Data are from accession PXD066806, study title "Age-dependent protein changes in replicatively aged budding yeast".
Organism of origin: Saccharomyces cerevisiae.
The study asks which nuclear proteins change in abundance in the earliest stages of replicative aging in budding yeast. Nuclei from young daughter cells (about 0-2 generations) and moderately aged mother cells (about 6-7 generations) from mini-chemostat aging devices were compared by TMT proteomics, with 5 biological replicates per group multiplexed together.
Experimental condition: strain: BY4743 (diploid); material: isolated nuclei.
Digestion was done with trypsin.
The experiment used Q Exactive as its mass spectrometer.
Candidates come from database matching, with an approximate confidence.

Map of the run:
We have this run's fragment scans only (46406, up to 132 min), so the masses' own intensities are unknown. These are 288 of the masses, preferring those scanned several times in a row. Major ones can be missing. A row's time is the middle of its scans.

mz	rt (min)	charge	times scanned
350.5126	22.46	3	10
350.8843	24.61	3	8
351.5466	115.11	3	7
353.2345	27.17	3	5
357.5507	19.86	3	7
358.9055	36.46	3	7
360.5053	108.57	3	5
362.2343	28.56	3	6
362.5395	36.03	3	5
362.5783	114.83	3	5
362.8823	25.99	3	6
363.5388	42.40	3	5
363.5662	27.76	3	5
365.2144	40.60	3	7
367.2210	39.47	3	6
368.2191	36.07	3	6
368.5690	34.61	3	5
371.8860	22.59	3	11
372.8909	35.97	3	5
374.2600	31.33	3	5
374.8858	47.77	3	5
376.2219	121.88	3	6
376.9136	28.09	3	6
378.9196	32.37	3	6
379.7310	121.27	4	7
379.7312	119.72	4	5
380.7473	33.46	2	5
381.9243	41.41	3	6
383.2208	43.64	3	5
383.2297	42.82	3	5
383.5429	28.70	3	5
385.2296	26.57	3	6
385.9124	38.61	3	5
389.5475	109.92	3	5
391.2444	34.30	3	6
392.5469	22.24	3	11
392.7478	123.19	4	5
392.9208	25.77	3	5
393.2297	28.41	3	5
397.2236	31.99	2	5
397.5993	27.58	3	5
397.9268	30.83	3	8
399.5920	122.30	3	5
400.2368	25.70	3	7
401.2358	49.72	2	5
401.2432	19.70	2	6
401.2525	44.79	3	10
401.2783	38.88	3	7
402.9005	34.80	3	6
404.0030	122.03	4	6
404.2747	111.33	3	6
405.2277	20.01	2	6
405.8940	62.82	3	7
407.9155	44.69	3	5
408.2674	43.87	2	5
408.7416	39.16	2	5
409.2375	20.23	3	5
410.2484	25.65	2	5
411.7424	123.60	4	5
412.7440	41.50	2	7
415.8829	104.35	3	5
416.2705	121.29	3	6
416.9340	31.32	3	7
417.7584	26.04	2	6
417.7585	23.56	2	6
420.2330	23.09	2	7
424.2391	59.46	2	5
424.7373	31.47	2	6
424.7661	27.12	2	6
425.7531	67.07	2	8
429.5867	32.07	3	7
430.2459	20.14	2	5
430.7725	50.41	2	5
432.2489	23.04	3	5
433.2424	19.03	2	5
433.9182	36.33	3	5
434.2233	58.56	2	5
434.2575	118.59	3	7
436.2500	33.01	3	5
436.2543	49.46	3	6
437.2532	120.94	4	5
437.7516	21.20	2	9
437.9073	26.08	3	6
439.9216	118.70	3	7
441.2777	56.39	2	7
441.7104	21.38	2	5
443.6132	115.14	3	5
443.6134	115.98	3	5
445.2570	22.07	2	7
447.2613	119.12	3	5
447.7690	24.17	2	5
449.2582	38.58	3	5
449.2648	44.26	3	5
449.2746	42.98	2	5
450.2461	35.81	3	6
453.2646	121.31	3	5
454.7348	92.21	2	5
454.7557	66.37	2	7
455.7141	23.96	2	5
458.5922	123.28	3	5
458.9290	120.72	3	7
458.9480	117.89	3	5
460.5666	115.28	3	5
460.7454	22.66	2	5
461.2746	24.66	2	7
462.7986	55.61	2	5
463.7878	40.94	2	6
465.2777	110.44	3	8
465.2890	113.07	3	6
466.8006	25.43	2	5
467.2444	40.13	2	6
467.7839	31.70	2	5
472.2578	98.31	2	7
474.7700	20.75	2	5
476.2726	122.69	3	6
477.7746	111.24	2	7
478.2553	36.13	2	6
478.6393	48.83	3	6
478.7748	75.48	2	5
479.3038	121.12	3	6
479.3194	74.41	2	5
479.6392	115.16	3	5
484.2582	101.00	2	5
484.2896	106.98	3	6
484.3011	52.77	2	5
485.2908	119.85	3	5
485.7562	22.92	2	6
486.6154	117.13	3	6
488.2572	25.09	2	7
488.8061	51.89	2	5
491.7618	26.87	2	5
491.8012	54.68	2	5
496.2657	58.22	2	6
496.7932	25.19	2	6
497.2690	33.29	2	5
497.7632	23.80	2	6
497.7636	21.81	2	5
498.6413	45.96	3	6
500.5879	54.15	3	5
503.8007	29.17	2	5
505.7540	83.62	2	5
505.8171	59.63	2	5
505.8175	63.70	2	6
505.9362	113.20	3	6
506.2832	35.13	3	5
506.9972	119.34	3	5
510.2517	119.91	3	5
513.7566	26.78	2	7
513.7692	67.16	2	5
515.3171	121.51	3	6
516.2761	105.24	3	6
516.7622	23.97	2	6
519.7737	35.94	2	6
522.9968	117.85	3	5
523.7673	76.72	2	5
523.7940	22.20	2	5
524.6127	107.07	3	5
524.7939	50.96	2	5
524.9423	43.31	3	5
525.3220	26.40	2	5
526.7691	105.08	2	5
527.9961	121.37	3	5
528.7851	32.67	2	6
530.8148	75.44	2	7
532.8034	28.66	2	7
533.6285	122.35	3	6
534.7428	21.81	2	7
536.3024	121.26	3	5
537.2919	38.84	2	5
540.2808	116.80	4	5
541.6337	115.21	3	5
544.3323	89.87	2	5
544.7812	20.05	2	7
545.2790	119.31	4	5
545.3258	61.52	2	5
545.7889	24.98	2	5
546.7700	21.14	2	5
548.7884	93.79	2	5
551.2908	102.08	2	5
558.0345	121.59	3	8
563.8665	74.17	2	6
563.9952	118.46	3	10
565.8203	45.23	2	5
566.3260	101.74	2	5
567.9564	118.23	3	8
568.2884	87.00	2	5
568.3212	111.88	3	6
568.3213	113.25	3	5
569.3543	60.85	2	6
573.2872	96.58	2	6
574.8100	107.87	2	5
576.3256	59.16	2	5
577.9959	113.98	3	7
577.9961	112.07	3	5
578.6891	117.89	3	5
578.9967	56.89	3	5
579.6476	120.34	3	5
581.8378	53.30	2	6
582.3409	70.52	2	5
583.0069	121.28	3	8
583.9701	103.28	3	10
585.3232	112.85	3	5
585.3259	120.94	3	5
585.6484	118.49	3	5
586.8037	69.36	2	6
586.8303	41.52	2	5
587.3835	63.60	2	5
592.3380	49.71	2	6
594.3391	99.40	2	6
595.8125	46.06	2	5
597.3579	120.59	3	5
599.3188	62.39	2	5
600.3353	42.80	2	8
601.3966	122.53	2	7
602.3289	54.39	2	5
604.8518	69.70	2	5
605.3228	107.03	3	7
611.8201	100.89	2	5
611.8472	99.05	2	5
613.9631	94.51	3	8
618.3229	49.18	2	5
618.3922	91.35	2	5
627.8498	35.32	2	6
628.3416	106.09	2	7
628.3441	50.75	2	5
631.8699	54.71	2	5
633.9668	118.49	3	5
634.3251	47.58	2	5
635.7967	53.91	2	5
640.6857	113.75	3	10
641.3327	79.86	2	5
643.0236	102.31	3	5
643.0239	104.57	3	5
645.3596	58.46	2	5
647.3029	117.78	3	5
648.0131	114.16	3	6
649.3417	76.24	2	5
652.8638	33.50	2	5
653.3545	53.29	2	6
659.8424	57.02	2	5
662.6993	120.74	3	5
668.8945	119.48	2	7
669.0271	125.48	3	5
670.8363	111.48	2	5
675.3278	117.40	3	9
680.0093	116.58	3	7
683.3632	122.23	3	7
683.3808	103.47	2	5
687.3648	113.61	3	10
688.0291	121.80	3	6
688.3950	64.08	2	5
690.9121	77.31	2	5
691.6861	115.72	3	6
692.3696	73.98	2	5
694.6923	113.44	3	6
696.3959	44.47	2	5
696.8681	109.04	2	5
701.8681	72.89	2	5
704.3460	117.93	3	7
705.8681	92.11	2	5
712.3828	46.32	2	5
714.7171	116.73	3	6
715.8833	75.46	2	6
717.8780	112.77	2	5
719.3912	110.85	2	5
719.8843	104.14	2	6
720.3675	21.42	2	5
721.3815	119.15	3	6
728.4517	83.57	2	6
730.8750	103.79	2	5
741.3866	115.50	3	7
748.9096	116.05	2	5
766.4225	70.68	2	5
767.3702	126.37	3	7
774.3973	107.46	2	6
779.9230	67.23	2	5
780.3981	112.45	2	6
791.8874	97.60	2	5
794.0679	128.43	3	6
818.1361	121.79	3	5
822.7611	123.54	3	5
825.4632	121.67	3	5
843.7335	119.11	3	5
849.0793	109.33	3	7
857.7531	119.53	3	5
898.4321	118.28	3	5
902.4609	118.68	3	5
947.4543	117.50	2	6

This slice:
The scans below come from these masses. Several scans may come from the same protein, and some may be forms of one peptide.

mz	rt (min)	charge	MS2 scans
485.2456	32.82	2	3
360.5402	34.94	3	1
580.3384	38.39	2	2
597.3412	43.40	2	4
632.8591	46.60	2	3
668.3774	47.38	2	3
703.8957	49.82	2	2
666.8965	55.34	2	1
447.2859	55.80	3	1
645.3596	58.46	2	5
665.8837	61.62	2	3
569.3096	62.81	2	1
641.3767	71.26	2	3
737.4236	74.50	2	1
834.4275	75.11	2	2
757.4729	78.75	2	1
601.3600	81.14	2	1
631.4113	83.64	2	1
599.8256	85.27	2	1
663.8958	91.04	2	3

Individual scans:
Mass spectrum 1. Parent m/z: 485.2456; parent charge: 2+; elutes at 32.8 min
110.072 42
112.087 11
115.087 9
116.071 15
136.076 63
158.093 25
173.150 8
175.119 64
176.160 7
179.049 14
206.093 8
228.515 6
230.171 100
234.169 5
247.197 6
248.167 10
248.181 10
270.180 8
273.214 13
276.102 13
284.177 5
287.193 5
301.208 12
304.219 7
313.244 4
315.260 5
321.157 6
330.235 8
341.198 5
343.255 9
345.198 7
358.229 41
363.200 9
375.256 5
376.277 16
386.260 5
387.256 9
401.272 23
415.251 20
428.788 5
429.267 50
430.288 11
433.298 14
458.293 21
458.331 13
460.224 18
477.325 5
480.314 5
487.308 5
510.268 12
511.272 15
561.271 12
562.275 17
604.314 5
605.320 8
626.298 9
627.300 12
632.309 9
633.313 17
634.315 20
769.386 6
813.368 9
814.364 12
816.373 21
Annotation: no assignments
Best candidate: none found

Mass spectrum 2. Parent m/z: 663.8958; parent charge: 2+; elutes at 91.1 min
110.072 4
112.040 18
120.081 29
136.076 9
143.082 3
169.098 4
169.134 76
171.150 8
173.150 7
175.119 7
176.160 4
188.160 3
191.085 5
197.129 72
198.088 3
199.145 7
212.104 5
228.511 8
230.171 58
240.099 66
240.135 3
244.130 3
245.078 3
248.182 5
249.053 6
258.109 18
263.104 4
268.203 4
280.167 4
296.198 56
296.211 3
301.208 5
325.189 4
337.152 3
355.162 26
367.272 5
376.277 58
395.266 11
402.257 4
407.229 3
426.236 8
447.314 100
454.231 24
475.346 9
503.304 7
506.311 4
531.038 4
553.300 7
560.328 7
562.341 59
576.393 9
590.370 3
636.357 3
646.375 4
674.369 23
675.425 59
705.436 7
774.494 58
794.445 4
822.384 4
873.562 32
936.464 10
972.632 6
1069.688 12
Annotation: y1 (376.277), y2 (447.314), y3 (562.341), y4 (675.425), y5 (774.494), y6 (873.562), y7 (972.632), y8 (1069.688), b2 (258.109), b3 (355.162), b4 (454.231), b5 (553.300), y9-H2O²⁺ (590.370), b2-H2O (240.099), b3-H2O (337.152), a4 (426.236), int(PV-CO) (169.134), int(VV-CO) (171.150), int(PV) (197.129), int(VV) (199.145), int(PVV) (296.198), int(QPV) (325.189), int(PVVV) (395.266), whole tag (230.171)
Best candidate: (+42.01)-SQPVVVIDAK(+229.16) [0.99]

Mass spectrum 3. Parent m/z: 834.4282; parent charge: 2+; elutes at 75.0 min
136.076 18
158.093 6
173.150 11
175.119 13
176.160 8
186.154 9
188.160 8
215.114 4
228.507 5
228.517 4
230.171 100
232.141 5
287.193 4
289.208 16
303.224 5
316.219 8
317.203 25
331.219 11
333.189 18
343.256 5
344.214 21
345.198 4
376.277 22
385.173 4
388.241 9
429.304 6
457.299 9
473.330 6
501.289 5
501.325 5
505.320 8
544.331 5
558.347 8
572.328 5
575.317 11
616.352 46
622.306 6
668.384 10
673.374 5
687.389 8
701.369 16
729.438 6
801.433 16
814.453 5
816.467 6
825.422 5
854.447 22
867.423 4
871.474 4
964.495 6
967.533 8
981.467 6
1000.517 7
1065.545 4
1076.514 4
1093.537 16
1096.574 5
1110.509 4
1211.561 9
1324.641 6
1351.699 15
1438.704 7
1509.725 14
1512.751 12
Annotation: y1 (175.119), y2 (232.141), y3 (333.189), y5 (575.317), y7 (867.423), y8 (981.467), y9 (1110.509), y10 (1211.561), y11 (1324.641), b1 (344.214), b2 (457.299), b3 (558.347), b4 (687.389), b5 (801.433), b6 (964.495), b7 (1093.537), y1-NH3 (158.093), y2-NH3 (215.114), b7-NH3 (1076.514), a1 (316.219), a2 (429.304), a7 (1065.545), p-H2O²⁺ (825.422), immonium Y (136.076), whole tag (230.171)
Best candidate: (+229.16)-NLTENYEIETGR [0.99]

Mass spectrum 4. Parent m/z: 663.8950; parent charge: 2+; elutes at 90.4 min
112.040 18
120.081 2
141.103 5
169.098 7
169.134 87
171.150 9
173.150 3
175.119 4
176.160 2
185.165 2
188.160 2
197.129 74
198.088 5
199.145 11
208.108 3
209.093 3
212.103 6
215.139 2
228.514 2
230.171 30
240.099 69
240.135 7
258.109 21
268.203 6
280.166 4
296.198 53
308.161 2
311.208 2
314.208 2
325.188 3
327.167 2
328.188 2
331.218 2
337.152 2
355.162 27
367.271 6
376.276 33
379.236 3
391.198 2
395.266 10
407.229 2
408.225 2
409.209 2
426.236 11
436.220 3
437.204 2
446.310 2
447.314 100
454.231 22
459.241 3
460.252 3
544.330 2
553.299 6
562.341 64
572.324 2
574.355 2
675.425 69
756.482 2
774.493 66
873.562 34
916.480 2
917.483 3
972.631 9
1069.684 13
The same precursor as scan 2. Shared peaks include that scan's y1, y2, y3, y4, y5, y6, y7 and y8.
Annotation: y1 (376.276), y2 (447.314), y3 (562.341), y4 (675.425), y5 (774.493), y6 (873.562), y7 (972.631), y8 (1069.684), b2 (258.109), b3 (355.162), b4 (454.231), b5 (553.299), y3-H2O (544.330), y5-H2O (756.482), y5-NH3²⁺ (379.236), b2-H2O (240.099), b3-H2O (337.152), b4-H2O (436.220), b4-NH3 (437.204), a3 (327.167), a4 (426.236), int(PV-CO) (169.134), int(VV-CO) (171.150), int(PV) (197.129), int(VV) (199.145), int(PVV) (296.198), int(QPV) (325.188), int(VID) (328.188), int(PVVV) (395.266), whole tag (230.171)
Best candidate: (+42.01)-SQPVVVIDAK(+229.16) [0.99]

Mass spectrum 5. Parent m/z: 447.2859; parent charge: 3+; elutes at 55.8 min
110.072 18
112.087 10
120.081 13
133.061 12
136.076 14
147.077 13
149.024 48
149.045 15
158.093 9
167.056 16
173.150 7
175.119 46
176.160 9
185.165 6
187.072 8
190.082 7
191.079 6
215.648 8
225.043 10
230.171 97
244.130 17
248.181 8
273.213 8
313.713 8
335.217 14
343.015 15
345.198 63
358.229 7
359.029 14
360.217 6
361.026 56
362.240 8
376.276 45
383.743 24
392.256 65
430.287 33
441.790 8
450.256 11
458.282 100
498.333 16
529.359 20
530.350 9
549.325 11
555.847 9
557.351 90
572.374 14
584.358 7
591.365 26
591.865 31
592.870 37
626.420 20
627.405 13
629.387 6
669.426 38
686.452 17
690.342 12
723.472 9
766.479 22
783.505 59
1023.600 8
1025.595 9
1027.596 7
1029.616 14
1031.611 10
Annotation: y1 (175.119), y4 (686.452), y5 (783.505), y5²⁺ (392.256), y6²⁺ (441.790), y7²⁺ (498.333), b1 (345.198), b2 (458.282), b3 (557.351), y1-NH3 (158.093), y3-NH3 (572.374), y4-NH3 (669.426), y4-NH3²⁺ (335.217), y5-NH3 (766.479), y5-NH3²⁺ (383.743), a2 (430.287), a3 (529.359), immonium R-NH3 (112.087), whole tag (230.171)
Best candidate: (+229.16)-DIVPPGK(+229.16)R [0.99]

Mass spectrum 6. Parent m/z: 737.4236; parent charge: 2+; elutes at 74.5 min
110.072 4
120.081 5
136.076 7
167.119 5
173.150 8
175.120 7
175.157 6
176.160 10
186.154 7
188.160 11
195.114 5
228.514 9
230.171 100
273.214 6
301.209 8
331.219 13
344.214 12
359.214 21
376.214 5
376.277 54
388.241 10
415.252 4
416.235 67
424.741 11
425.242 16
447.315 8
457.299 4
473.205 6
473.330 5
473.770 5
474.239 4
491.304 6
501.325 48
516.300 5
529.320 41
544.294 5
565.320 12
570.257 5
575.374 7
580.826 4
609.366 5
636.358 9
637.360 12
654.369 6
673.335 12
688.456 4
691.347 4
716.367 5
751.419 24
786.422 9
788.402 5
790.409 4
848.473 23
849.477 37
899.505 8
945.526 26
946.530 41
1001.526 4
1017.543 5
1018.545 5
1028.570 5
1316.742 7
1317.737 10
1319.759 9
Annotation: y1 (376.277), y2 (491.304), y3 (654.369), y4 (751.419), y4²⁺ (376.214), y5 (848.473), y5²⁺ (424.741), y6 (945.526), b1 (359.214), b2 (416.235), b3 (529.320), y3-H2O (636.358), a1 (331.219), a2 (388.241), a3 (501.325), int(PP-CO) (167.119), int(PP) (195.114), int(PPYD) (473.205), int(PPPYD) (570.257), immonium Y (136.076), whole tag (230.171)
Best candidate: (+229.16)-EGIPPPYDK(+229.16) [0.99]

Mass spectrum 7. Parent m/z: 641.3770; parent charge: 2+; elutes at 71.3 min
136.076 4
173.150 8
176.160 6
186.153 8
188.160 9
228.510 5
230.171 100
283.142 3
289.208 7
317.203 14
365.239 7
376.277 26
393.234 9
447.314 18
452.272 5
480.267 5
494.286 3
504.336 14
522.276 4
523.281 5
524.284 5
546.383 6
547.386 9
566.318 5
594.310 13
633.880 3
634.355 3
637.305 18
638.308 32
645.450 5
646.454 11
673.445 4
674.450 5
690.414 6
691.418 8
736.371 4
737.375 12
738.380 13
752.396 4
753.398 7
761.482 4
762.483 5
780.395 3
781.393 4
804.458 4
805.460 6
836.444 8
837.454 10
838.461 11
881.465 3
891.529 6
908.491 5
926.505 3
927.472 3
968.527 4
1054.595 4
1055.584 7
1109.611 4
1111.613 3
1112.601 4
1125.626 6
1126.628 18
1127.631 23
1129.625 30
Annotation: y1 (376.277), y2 (447.314), y3 (546.383), y4 (645.450), b1 (393.234), b2 (522.276), b3 (637.305), b4 (736.371), a1 (365.239), a2 (494.286), immonium Y (136.076), whole tag (230.171)
Best candidate: (+229.16)-YEDVVAK(+229.16) [0.99]

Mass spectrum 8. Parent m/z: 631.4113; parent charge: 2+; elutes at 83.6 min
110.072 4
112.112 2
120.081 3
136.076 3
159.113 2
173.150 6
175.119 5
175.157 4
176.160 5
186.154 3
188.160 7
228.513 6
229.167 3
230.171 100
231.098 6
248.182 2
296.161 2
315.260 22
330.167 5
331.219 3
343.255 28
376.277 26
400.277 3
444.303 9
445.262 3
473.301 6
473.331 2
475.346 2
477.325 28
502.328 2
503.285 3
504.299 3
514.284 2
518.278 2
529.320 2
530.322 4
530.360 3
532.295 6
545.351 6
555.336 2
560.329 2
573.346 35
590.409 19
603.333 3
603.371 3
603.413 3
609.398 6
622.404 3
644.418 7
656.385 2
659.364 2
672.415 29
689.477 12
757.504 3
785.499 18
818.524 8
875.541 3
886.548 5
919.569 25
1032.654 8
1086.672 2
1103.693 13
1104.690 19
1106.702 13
Annotation: y1 (376.277), y2 (477.325), y3 (590.409), y4 (689.477), y5 (818.524), y6 (919.569), b1 (343.255), b2 (444.303), b3 (573.346), b4 (672.415), b5 (785.499), b6 (886.548), b3-H2O (555.336), a1 (315.260), a3 (545.351), a4 (644.418), a5 (757.504), p-H2O²⁺ (622.404), int(TE) (231.098), int(TEV) (330.167), whole tag (230.171)
Best candidate: (+229.16)-ITEVITK(+229.16) [0.98]

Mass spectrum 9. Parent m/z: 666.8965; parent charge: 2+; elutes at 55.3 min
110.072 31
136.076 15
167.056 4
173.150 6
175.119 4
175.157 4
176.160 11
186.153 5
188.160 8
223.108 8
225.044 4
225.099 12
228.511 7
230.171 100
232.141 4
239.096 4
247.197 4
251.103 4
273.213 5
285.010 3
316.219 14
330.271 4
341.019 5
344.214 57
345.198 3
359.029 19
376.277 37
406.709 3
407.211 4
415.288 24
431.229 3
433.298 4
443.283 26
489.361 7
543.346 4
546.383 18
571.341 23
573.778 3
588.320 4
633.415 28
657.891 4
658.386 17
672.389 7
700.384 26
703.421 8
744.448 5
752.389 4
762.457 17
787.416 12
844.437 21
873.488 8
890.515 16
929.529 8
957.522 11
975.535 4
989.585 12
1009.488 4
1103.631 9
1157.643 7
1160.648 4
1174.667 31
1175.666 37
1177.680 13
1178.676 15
Annotation: y1 (376.277), y2 (489.361), y3 (546.383), y4 (633.415), y5 (762.457), y6 (890.515), y7 (989.585), b1 (344.214), b2 (443.283), b3 (571.341), b4 (700.384), b5 (787.416), b6 (844.437), b7 (957.522), y5-H2O (744.448), y6-NH3 (873.488), a1 (316.219), a2 (415.288), a3 (543.346), a4 (672.389), a7 (929.529), p-H2O²⁺ (657.891), p-NH3²⁺ (658.386), whole tag (230.171)
Best candidate: (+229.16)-NVQESGIK(+229.16) [0.99]

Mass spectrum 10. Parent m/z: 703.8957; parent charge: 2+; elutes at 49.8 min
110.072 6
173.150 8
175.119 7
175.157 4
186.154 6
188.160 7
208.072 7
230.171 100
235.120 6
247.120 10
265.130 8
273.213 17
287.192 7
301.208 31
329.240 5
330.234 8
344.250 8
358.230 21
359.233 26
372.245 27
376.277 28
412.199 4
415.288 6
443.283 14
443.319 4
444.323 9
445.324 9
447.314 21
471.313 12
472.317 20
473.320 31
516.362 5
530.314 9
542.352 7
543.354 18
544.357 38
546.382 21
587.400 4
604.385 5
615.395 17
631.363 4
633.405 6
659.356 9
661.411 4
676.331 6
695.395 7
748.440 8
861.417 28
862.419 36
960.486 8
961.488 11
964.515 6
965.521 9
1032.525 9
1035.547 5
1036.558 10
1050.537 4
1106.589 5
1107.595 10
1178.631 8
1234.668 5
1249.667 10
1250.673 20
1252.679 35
Annotation: y1 (376.277), y2 (447.314), y3 (546.382), y4 (661.411), y5 (748.440), y7 (964.515), y8 (1035.547), y9 (1106.589), b1 (301.208), b2 (372.245), b3 (443.283), b4 (530.314), b5 (659.356), b7 (861.417), b8 (960.486), a1 (273.213), a2 (344.250), a3 (415.288), a5 (631.363), whole tag (230.171)
Best candidate: (+229.16)-AAASESDVAK(+229.16) [0.99]

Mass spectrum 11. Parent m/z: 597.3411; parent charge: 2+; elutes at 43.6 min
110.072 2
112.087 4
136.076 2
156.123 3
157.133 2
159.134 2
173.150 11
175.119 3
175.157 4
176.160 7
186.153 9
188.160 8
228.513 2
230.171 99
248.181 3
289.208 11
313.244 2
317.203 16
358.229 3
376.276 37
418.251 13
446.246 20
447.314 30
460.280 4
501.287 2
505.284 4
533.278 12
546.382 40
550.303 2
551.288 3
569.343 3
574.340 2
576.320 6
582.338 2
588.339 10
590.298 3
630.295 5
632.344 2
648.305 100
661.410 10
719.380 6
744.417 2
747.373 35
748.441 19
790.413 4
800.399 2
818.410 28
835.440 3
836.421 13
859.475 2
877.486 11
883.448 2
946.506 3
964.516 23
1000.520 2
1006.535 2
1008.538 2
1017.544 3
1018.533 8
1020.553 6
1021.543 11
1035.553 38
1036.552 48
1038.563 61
Compared with scan 10, this peptide measures about 213.11 Da lighter. Recurring here: scan 10's y1, y2, y3, y4 and y5. Shifted by that mass: scan 10's b4 to 317.203 (b1 here), b5 to 446.246 (b2 here), b7 to 648.305 (b4 here), b8 to 747.373 (b5 here).
Annotation: y1 (376.276), y2 (447.314), y3 (546.382), y4 (661.410), y5 (748.441), y6 (877.486), b1 (317.203), b2 (446.246), b3 (533.278), b4 (648.305), b5 (747.373), b6 (818.410), y6-H2O (859.475), b4-H2O (630.295), b6-H2O (800.399), a1 (289.208), a2 (418.251), a3 (505.284), a5 (719.380), a6 (790.413), p-H2O²⁺ (588.339), whole tag (230.171)
Best candidate: (+229.16)-SESDVAK(+229.16) [0.99]

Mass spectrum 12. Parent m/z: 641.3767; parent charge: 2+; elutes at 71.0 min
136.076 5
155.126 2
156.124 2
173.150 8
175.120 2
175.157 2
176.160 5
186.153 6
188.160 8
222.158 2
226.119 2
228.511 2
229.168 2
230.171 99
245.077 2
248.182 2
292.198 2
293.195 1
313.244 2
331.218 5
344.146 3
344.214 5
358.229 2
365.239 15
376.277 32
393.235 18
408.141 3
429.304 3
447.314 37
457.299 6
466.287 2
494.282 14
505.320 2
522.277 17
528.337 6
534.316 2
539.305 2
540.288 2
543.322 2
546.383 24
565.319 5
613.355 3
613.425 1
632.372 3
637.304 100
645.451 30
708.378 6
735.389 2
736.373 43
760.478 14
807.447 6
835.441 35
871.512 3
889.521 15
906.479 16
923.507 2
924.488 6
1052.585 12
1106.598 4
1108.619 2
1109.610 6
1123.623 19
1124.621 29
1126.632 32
Same precursor as scan 7 and at about the same time. Shared peaks include scan 7's b1, b2, b3, b4, y1, y2, y3 and y4.
Annotation: y1 (376.277), y2 (447.314), y3 (546.383), y4 (645.451), y5 (760.478), y6 (889.521), b1 (393.235), b2 (522.277), b3 (637.304), b4 (736.373), b5 (835.441), b6 (906.479), y2-H2O (429.304), y6-H2O (871.512), a1 (365.239), a2 (494.282), a4 (708.378), a5 (807.447), p-H2O²⁺ (632.372), int(ED) (245.077), int(EDV) (344.146), immonium Y (136.076), whole tag (230.171)
Best candidate: (+229.16)-YEDVVAK(+229.16) [0.99]

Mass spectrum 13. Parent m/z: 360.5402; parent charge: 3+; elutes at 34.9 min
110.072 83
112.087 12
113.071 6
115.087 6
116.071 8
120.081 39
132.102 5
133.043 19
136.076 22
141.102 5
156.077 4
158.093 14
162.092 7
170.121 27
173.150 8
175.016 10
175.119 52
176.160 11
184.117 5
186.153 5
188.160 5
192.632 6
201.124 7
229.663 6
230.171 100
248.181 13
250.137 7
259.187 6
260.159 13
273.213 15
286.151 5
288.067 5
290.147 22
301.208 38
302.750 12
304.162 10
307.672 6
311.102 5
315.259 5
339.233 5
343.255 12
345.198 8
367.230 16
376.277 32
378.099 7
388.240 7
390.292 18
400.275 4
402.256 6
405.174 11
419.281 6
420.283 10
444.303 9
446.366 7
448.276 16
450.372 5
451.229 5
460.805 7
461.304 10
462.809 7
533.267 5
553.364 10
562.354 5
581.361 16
Annotation: no assignments
Best candidate: no reliable match

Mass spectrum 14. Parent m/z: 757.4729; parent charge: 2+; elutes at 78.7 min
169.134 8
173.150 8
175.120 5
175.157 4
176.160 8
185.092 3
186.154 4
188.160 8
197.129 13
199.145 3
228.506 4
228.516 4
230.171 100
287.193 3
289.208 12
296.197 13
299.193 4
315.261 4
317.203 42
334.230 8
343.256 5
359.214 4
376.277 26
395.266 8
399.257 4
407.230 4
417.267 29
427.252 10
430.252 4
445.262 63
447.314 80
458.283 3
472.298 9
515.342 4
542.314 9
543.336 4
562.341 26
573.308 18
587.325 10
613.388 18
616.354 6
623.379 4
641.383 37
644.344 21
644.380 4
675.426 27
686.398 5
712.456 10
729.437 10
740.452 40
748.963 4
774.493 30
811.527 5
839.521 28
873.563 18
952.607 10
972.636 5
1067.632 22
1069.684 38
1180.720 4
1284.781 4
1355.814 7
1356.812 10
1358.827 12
Relative to scan 2, this peptide measures about 187.15 Da heavier. The peaks in common include that scan's y1, y2, y3, y4, y5, y6, y7 and y8. Moved by the same mass: that scan's b2 to 445.262, b3 to 542.314, b4 to 641.383, b5 to 740.452.
Annotation: y1 (376.277), y2 (447.314), y3 (562.341), y4 (675.426), y5 (774.493), y6 (873.563), y7 (972.636), y8 (1069.684), b1 (317.203), b2 (445.262), b3 (542.314), b4 (641.383), b5 (740.452), b6 (839.521), b7 (952.607), b8 (1067.632), y9-NH3 (1180.720), b2-H2O (427.252), b4-H2O (623.379), a1 (289.208), a2 (417.267), a4 (613.388), a5 (712.456), a6 (811.527), p-NH3²⁺ (748.963), int(PV-CO) (169.134), int(PV) (197.129), int(VV) (199.145), int(PVV) (296.197), int(PVVV) (395.266), whole tag (230.171)
Best candidate: (+229.16)-SQPVVVIDAK(+229.16) [0.99]

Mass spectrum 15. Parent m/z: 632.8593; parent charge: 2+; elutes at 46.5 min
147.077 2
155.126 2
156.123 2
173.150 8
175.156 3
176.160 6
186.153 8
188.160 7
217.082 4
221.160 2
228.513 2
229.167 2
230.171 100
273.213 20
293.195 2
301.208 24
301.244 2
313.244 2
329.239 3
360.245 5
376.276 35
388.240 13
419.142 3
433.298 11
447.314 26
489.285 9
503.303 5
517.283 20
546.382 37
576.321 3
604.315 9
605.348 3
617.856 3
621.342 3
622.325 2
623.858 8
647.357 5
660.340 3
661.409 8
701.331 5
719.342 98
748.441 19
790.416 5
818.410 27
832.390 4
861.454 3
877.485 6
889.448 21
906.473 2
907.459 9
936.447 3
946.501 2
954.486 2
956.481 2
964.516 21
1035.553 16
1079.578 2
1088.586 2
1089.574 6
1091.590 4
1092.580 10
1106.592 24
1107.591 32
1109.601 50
Relative to scan 11, the neutral mass is about 71.04 Da heavier. The peaks in common include scan 11's y1, y2, y3, y4, y5 and y6. Moved by the same mass: that scan's b1 to 388.240 (b2 here), b2 to 517.283 (b3 here), b3 to 604.315 (b4 here), b4 to 719.342 (b5 here), b5 to 818.410 (b6 here).
Annotation: y1 (376.276), y2 (447.314), y3 (546.382), y4 (661.409), y5 (748.441), y6 (877.485), y7 (964.516), b1 (301.208), b2 (388.240), b3 (517.283), b4 (604.315), b5 (719.342), b6 (818.410), b7 (889.448), y7-H2O (946.501), b5-H2O (701.331), a1 (273.213), a2 (360.245), a3 (489.285), a4 (576.321), a6 (790.416), a7 (861.454), p-H2O²⁺ (623.858), int(SE) (217.082), int(SESD) (419.142), whole tag (230.171)
Best candidate: (+229.16)-ASESDVAK(+229.16) [0.99]

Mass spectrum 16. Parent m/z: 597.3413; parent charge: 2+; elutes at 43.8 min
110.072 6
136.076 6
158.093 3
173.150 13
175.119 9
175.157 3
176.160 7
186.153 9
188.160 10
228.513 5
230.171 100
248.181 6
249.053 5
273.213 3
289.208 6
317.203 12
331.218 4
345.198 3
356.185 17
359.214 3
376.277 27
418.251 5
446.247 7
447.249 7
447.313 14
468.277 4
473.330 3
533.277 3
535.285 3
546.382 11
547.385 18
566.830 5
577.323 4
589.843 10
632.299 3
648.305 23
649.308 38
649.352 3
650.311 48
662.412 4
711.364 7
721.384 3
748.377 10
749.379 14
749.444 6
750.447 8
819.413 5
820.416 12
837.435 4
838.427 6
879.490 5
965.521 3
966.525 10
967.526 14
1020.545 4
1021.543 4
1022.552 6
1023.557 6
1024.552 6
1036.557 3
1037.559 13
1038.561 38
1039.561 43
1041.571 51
The same precursor as scan 11 and at about the same time. Recurring here: scan 11's b1, b2, b3, b4, y1, y2 and y3.
Annotation: y1 (376.277), y2 (447.313), y3 (546.382), b1 (317.203), b2 (446.247), b3 (533.277), b4 (648.305), a1 (289.208), a2 (418.251), whole tag (230.171)
Best candidate: (+229.16)-SESDVAK(+229.16) [0.65]

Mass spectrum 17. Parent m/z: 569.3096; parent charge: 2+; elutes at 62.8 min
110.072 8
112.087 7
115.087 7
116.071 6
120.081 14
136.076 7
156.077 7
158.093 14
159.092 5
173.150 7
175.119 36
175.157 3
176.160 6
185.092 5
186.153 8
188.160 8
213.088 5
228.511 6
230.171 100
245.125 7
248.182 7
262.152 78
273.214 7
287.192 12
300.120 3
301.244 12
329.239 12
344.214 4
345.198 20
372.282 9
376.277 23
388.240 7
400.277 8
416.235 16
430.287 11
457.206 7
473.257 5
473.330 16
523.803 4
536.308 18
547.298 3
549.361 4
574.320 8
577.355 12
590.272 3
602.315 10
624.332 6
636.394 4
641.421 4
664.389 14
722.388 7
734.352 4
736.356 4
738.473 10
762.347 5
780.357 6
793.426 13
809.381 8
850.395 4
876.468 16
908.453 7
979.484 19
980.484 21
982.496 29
Annotation: y1 (175.119), y2 (262.152), y7 (809.381), b1 (329.239), b2 (430.287), b3 (577.355), b4 (664.389), b6 (876.468), y1-NH3 (158.093), y2-NH3 (245.125), y4-NH3 (457.206), a1 (301.244), a3 (549.361), a4 (636.394), int(SPD) (300.120), immonium R-NH3 (112.087), immonium F (120.081), whole tag (230.171)
Best candidate: (+229.16)-VTFSPDSR [0.99]

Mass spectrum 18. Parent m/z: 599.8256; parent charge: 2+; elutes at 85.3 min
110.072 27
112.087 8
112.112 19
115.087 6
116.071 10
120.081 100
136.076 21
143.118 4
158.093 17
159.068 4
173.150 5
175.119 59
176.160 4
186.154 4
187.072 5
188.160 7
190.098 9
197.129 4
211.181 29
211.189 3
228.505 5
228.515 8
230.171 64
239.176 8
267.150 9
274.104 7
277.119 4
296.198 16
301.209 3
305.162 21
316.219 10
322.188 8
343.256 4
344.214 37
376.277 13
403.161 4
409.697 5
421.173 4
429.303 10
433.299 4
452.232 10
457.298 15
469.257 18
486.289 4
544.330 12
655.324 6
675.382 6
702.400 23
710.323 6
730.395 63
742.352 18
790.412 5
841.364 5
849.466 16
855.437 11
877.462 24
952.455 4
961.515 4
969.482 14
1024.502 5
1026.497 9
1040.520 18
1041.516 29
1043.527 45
Annotation: y1 (175.119), y2 (322.188), y3 (469.257), y5 (655.324), y6 (742.352), y7 (855.437), b1 (344.214), b2 (457.298), b3 (544.330), b5 (730.395), b6 (877.462), y1-NH3 (158.093), y2-NH3 (305.162), y3-NH3 (452.232), a1 (316.219), a2 (429.303), a5 (702.400), a6 (849.466), int(GE) (187.072), int(SGE) (274.104), int(EF) (277.119), int(SGEF) (421.173), immonium R-NH3 (112.087), immonium F (120.081), whole tag (230.171)
Best candidate: (+229.16)-NISGEFFR [0.99]

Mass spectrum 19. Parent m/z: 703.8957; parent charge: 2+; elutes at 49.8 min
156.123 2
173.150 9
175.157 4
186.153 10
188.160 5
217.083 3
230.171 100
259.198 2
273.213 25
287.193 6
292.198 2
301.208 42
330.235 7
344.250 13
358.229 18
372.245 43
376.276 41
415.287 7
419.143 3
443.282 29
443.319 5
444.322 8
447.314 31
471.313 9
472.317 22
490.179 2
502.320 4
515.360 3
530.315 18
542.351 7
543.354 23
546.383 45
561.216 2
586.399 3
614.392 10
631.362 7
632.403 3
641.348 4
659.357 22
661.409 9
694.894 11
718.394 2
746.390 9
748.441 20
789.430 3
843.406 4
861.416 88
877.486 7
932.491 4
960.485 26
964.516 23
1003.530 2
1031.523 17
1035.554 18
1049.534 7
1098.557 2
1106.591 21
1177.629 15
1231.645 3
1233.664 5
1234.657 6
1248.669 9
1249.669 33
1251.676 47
The same precursor as scan 10 and at about the same time. Shared peaks include that scan's y1, y2, y3, y4, y5, y7, y8 and y9.
Annotation: y1 (376.276), y2 (447.314), y3 (546.383), y4 (661.409), y5 (748.441), y6 (877.486), y7 (964.516), y8 (1035.554), y9 (1106.591), b1 (301.208), b2 (372.245), b3 (443.282), b4 (530.315), b5 (659.357), b6 (746.390), b7 (861.416), b8 (960.485), b9 (1031.523), b5-H2O (641.348), b7-H2O (843.406), a1 (273.213), a2 (344.250), a3 (415.287), a4 (502.320), a5 (631.362), a6 (718.394), a8 (932.491), a9 (1003.530), p-H2O²⁺ (694.894), int(SE) (217.083), int(SESD) (419.143), whole tag (230.171)
Best candidate: (+229.16)-AAASESDVAK(+229.16) [0.99]

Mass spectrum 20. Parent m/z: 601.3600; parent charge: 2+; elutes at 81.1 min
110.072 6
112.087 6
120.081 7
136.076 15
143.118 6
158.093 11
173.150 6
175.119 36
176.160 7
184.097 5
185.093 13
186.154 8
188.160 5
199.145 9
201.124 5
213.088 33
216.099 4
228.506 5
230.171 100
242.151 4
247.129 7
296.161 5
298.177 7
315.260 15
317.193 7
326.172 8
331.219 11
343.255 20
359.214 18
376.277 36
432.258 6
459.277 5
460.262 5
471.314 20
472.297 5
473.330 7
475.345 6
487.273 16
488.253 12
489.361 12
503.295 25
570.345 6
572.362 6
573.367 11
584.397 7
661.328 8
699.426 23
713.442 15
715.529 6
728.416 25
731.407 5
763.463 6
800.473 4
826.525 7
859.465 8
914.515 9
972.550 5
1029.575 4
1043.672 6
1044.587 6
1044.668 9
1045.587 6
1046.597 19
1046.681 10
Annotation: y1 (175.119), y4 (503.295), y6 (731.407), y7 (859.465), b1 (343.255), b2 (471.314), b3 (584.397), b4 (699.426), b5 (800.473), b6 (914.515), y1-NH3 (158.093), a1 (315.260), immonium R-NH3 (112.087), whole tag (230.171)
Best candidate: (+229.16)-LQLDTNLR [0.99]

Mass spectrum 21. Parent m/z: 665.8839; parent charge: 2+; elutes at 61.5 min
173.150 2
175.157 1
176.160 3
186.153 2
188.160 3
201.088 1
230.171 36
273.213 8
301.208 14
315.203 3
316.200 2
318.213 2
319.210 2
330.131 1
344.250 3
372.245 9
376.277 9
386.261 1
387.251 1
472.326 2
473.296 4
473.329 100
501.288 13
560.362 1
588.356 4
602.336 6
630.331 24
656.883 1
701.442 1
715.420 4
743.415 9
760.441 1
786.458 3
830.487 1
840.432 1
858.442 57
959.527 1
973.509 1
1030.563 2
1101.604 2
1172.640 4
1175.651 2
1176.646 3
Annotation: y1 (376.277), y2 (473.329), y3 (588.356), y4 (701.442), y7 (1030.563), b1 (301.208), b4 (630.331), b5 (743.415), b6 (858.442), b6-H2O (840.432), a1 (273.213), a4 (602.336), a5 (715.420), p-H2O²⁺ (656.883), int(EA) (201.088), int(EEA) (330.131), whole tag (230.171)
Best candidate: (+229.16)-AEEALDPK(+229.16) [0.40] / (+229.16)-AEELADPK(+229.16) [0.35]
The peaks leave doubt about the order of one residue pair.

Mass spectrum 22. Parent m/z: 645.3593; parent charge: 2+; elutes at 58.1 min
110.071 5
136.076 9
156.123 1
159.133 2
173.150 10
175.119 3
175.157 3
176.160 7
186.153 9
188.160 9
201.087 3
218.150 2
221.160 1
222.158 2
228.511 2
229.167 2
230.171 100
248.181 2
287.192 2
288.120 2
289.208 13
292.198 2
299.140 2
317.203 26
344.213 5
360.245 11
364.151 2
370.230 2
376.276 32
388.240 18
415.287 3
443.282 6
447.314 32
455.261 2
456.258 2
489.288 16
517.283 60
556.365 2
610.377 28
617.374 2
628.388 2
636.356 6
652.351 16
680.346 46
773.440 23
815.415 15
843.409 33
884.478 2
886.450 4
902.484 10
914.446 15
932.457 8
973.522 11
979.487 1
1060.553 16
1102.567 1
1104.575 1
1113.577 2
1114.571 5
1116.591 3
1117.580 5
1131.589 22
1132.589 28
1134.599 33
Annotation: y1 (376.276), y2 (447.314), y3 (610.377), y4 (773.440), y5 (902.484), y6 (973.522), b1 (317.203), b2 (388.240), b3 (517.283), b4 (680.346), b5 (843.409), b6 (914.446), y5-H2O (884.478), b2-H2O (370.230), a1 (289.208), a2 (360.245), a3 (489.288), a4 (652.351), a5 (815.415), a6 (886.450), p-H2O²⁺ (636.356), int(AE) (201.087), int(AEY) (364.151), immonium Y (136.076), whole tag (230.171)
Best candidate: (+229.16)-SAEYYAK(+229.16) [0.99]

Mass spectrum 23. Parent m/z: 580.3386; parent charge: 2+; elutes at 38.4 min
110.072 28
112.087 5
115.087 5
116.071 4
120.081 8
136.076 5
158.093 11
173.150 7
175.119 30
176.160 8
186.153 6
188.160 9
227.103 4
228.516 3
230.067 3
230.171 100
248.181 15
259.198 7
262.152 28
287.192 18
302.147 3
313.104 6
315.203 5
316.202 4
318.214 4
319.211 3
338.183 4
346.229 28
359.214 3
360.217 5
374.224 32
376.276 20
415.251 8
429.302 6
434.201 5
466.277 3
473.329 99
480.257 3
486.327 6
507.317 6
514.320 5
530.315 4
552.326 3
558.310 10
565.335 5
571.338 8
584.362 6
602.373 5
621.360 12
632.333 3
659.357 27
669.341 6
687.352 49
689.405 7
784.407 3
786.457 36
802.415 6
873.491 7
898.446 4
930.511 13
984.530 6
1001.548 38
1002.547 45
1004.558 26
Annotation: y1 (376.276), y2 (473.329), y3 (602.373), y4 (689.405), y5 (786.457), y6 (873.491), b1 (287.192), b2 (374.224), b4 (558.310), b5 (687.352), b6 (784.407), y3-H2O (584.362), b5-H2O (669.341), a1 (259.198), a2 (346.229), a4 (530.315), a5 (659.357), p-H2O²⁺ (571.338), whole tag (230.171)
Best candidate: (+229.16)-GSPSEPK(+229.16) [0.99]

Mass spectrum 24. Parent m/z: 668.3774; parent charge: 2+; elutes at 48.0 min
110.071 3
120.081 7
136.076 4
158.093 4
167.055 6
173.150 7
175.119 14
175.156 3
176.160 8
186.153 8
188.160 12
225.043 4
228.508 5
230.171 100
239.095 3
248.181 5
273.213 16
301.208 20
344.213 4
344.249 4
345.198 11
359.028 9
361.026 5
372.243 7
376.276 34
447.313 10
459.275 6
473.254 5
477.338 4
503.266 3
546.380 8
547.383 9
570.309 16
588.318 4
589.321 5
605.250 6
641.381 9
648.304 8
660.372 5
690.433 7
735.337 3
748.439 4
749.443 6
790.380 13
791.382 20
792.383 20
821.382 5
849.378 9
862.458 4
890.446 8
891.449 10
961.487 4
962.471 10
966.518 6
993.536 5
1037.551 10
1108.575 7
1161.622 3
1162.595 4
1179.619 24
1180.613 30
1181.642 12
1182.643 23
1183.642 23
Relative to scan 15, the neutral mass is about 71.04 Da heavier. Recurring here: scan 15's b1, y1, y2, y3 and y5. Shifted by that mass: that scan's b2 to 459.275 (b3 here), b3 to 588.318 (b4 here), b5 to 790.380 (b6 here).
Annotation: y1 (376.276), y2 (447.313), y3 (546.380), y5 (748.439), b1 (301.208), b2 (372.243), b3 (459.275), b4 (588.318), b6 (790.380), b4-H2O (570.309), a1 (273.213), a2 (344.249), whole tag (230.171)
Best candidate: (+229.16)-AASESDVAK(+229.16) [0.99]

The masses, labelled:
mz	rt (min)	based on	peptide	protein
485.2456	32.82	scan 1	unlabelled	-
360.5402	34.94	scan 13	unlabelled	-
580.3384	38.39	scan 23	(+229.16)-GSPSEPK(+229.16)	GRX4 (or a close relative)
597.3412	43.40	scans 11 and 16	(+229.16)-SESDVAK(+229.16)	RPL16B
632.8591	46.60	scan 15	(+229.16)-ASESDVAK(+229.16)	RPL16B
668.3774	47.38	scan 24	(+229.16)-AASESDVAK(+229.16)	RPL16B
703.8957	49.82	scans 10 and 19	(+229.16)-AAASESDVAK(+229.16)	RPL16B
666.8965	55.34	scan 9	(+229.16)-NVQESGIK(+229.16)	BIO2
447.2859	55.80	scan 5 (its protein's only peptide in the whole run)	(+229.16)-DIVPPGK(+229.16)R	TOM22 (rests on one peptide)
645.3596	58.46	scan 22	(+229.16)-SAEYYAK(+229.16)	RPL16B (or a close relative)
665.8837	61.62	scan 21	(+229.16)-AEEALDPK(+229.16) (only a guess)	-
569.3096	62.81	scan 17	(+229.16)-VTFSPDSR	SED4
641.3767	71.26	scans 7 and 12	(+229.16)-YEDVVAK(+229.16)	RPL16B (or a close relative)
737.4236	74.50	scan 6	(+229.16)-EGIPPPYDK(+229.16)	RPL16B (or a close relative)
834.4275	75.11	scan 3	(+229.16)-NLTENYEIETGR	SED4
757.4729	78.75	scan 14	(+229.16)-SQPVVVIDAK(+229.16)	RPL16B
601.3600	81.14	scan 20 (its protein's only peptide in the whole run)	(+229.16)-LQLDTNLR	MRS4 (rests on one peptide)
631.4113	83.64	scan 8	(+229.16)-ITEVITK(+229.16)	SED4 (or a close relative)
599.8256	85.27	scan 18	(+229.16)-NISGEFFR	RPL16B (or a close relative)
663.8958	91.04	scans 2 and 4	(+42.01)-SQPVVVIDAK(+229.16)	RPL16B

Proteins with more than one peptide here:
- Scans 2, 4, 6, 7, 10, 11, 12, 14, 15, 18, 19, 22 and 24: 9 peptides of Large ribosomal subunit protein uL13B (RPL16B, P26785). These scans cover residues 2-11, 41-48, 105-113, 148-154, 163-169 and 182-191 of its 198 residues. 4 of the peptides could also come from a close relative. Scan 16 may belong here too.
- Scans 3, 8 and 17: 3 peptides of Putative guanine nucleotide-exchange factor SED4 (SED4, P25365). These scans cover residues 158-169, 310-317 and 641-647 of its 1065 residues. 1 of the peptides could also come from a close relative.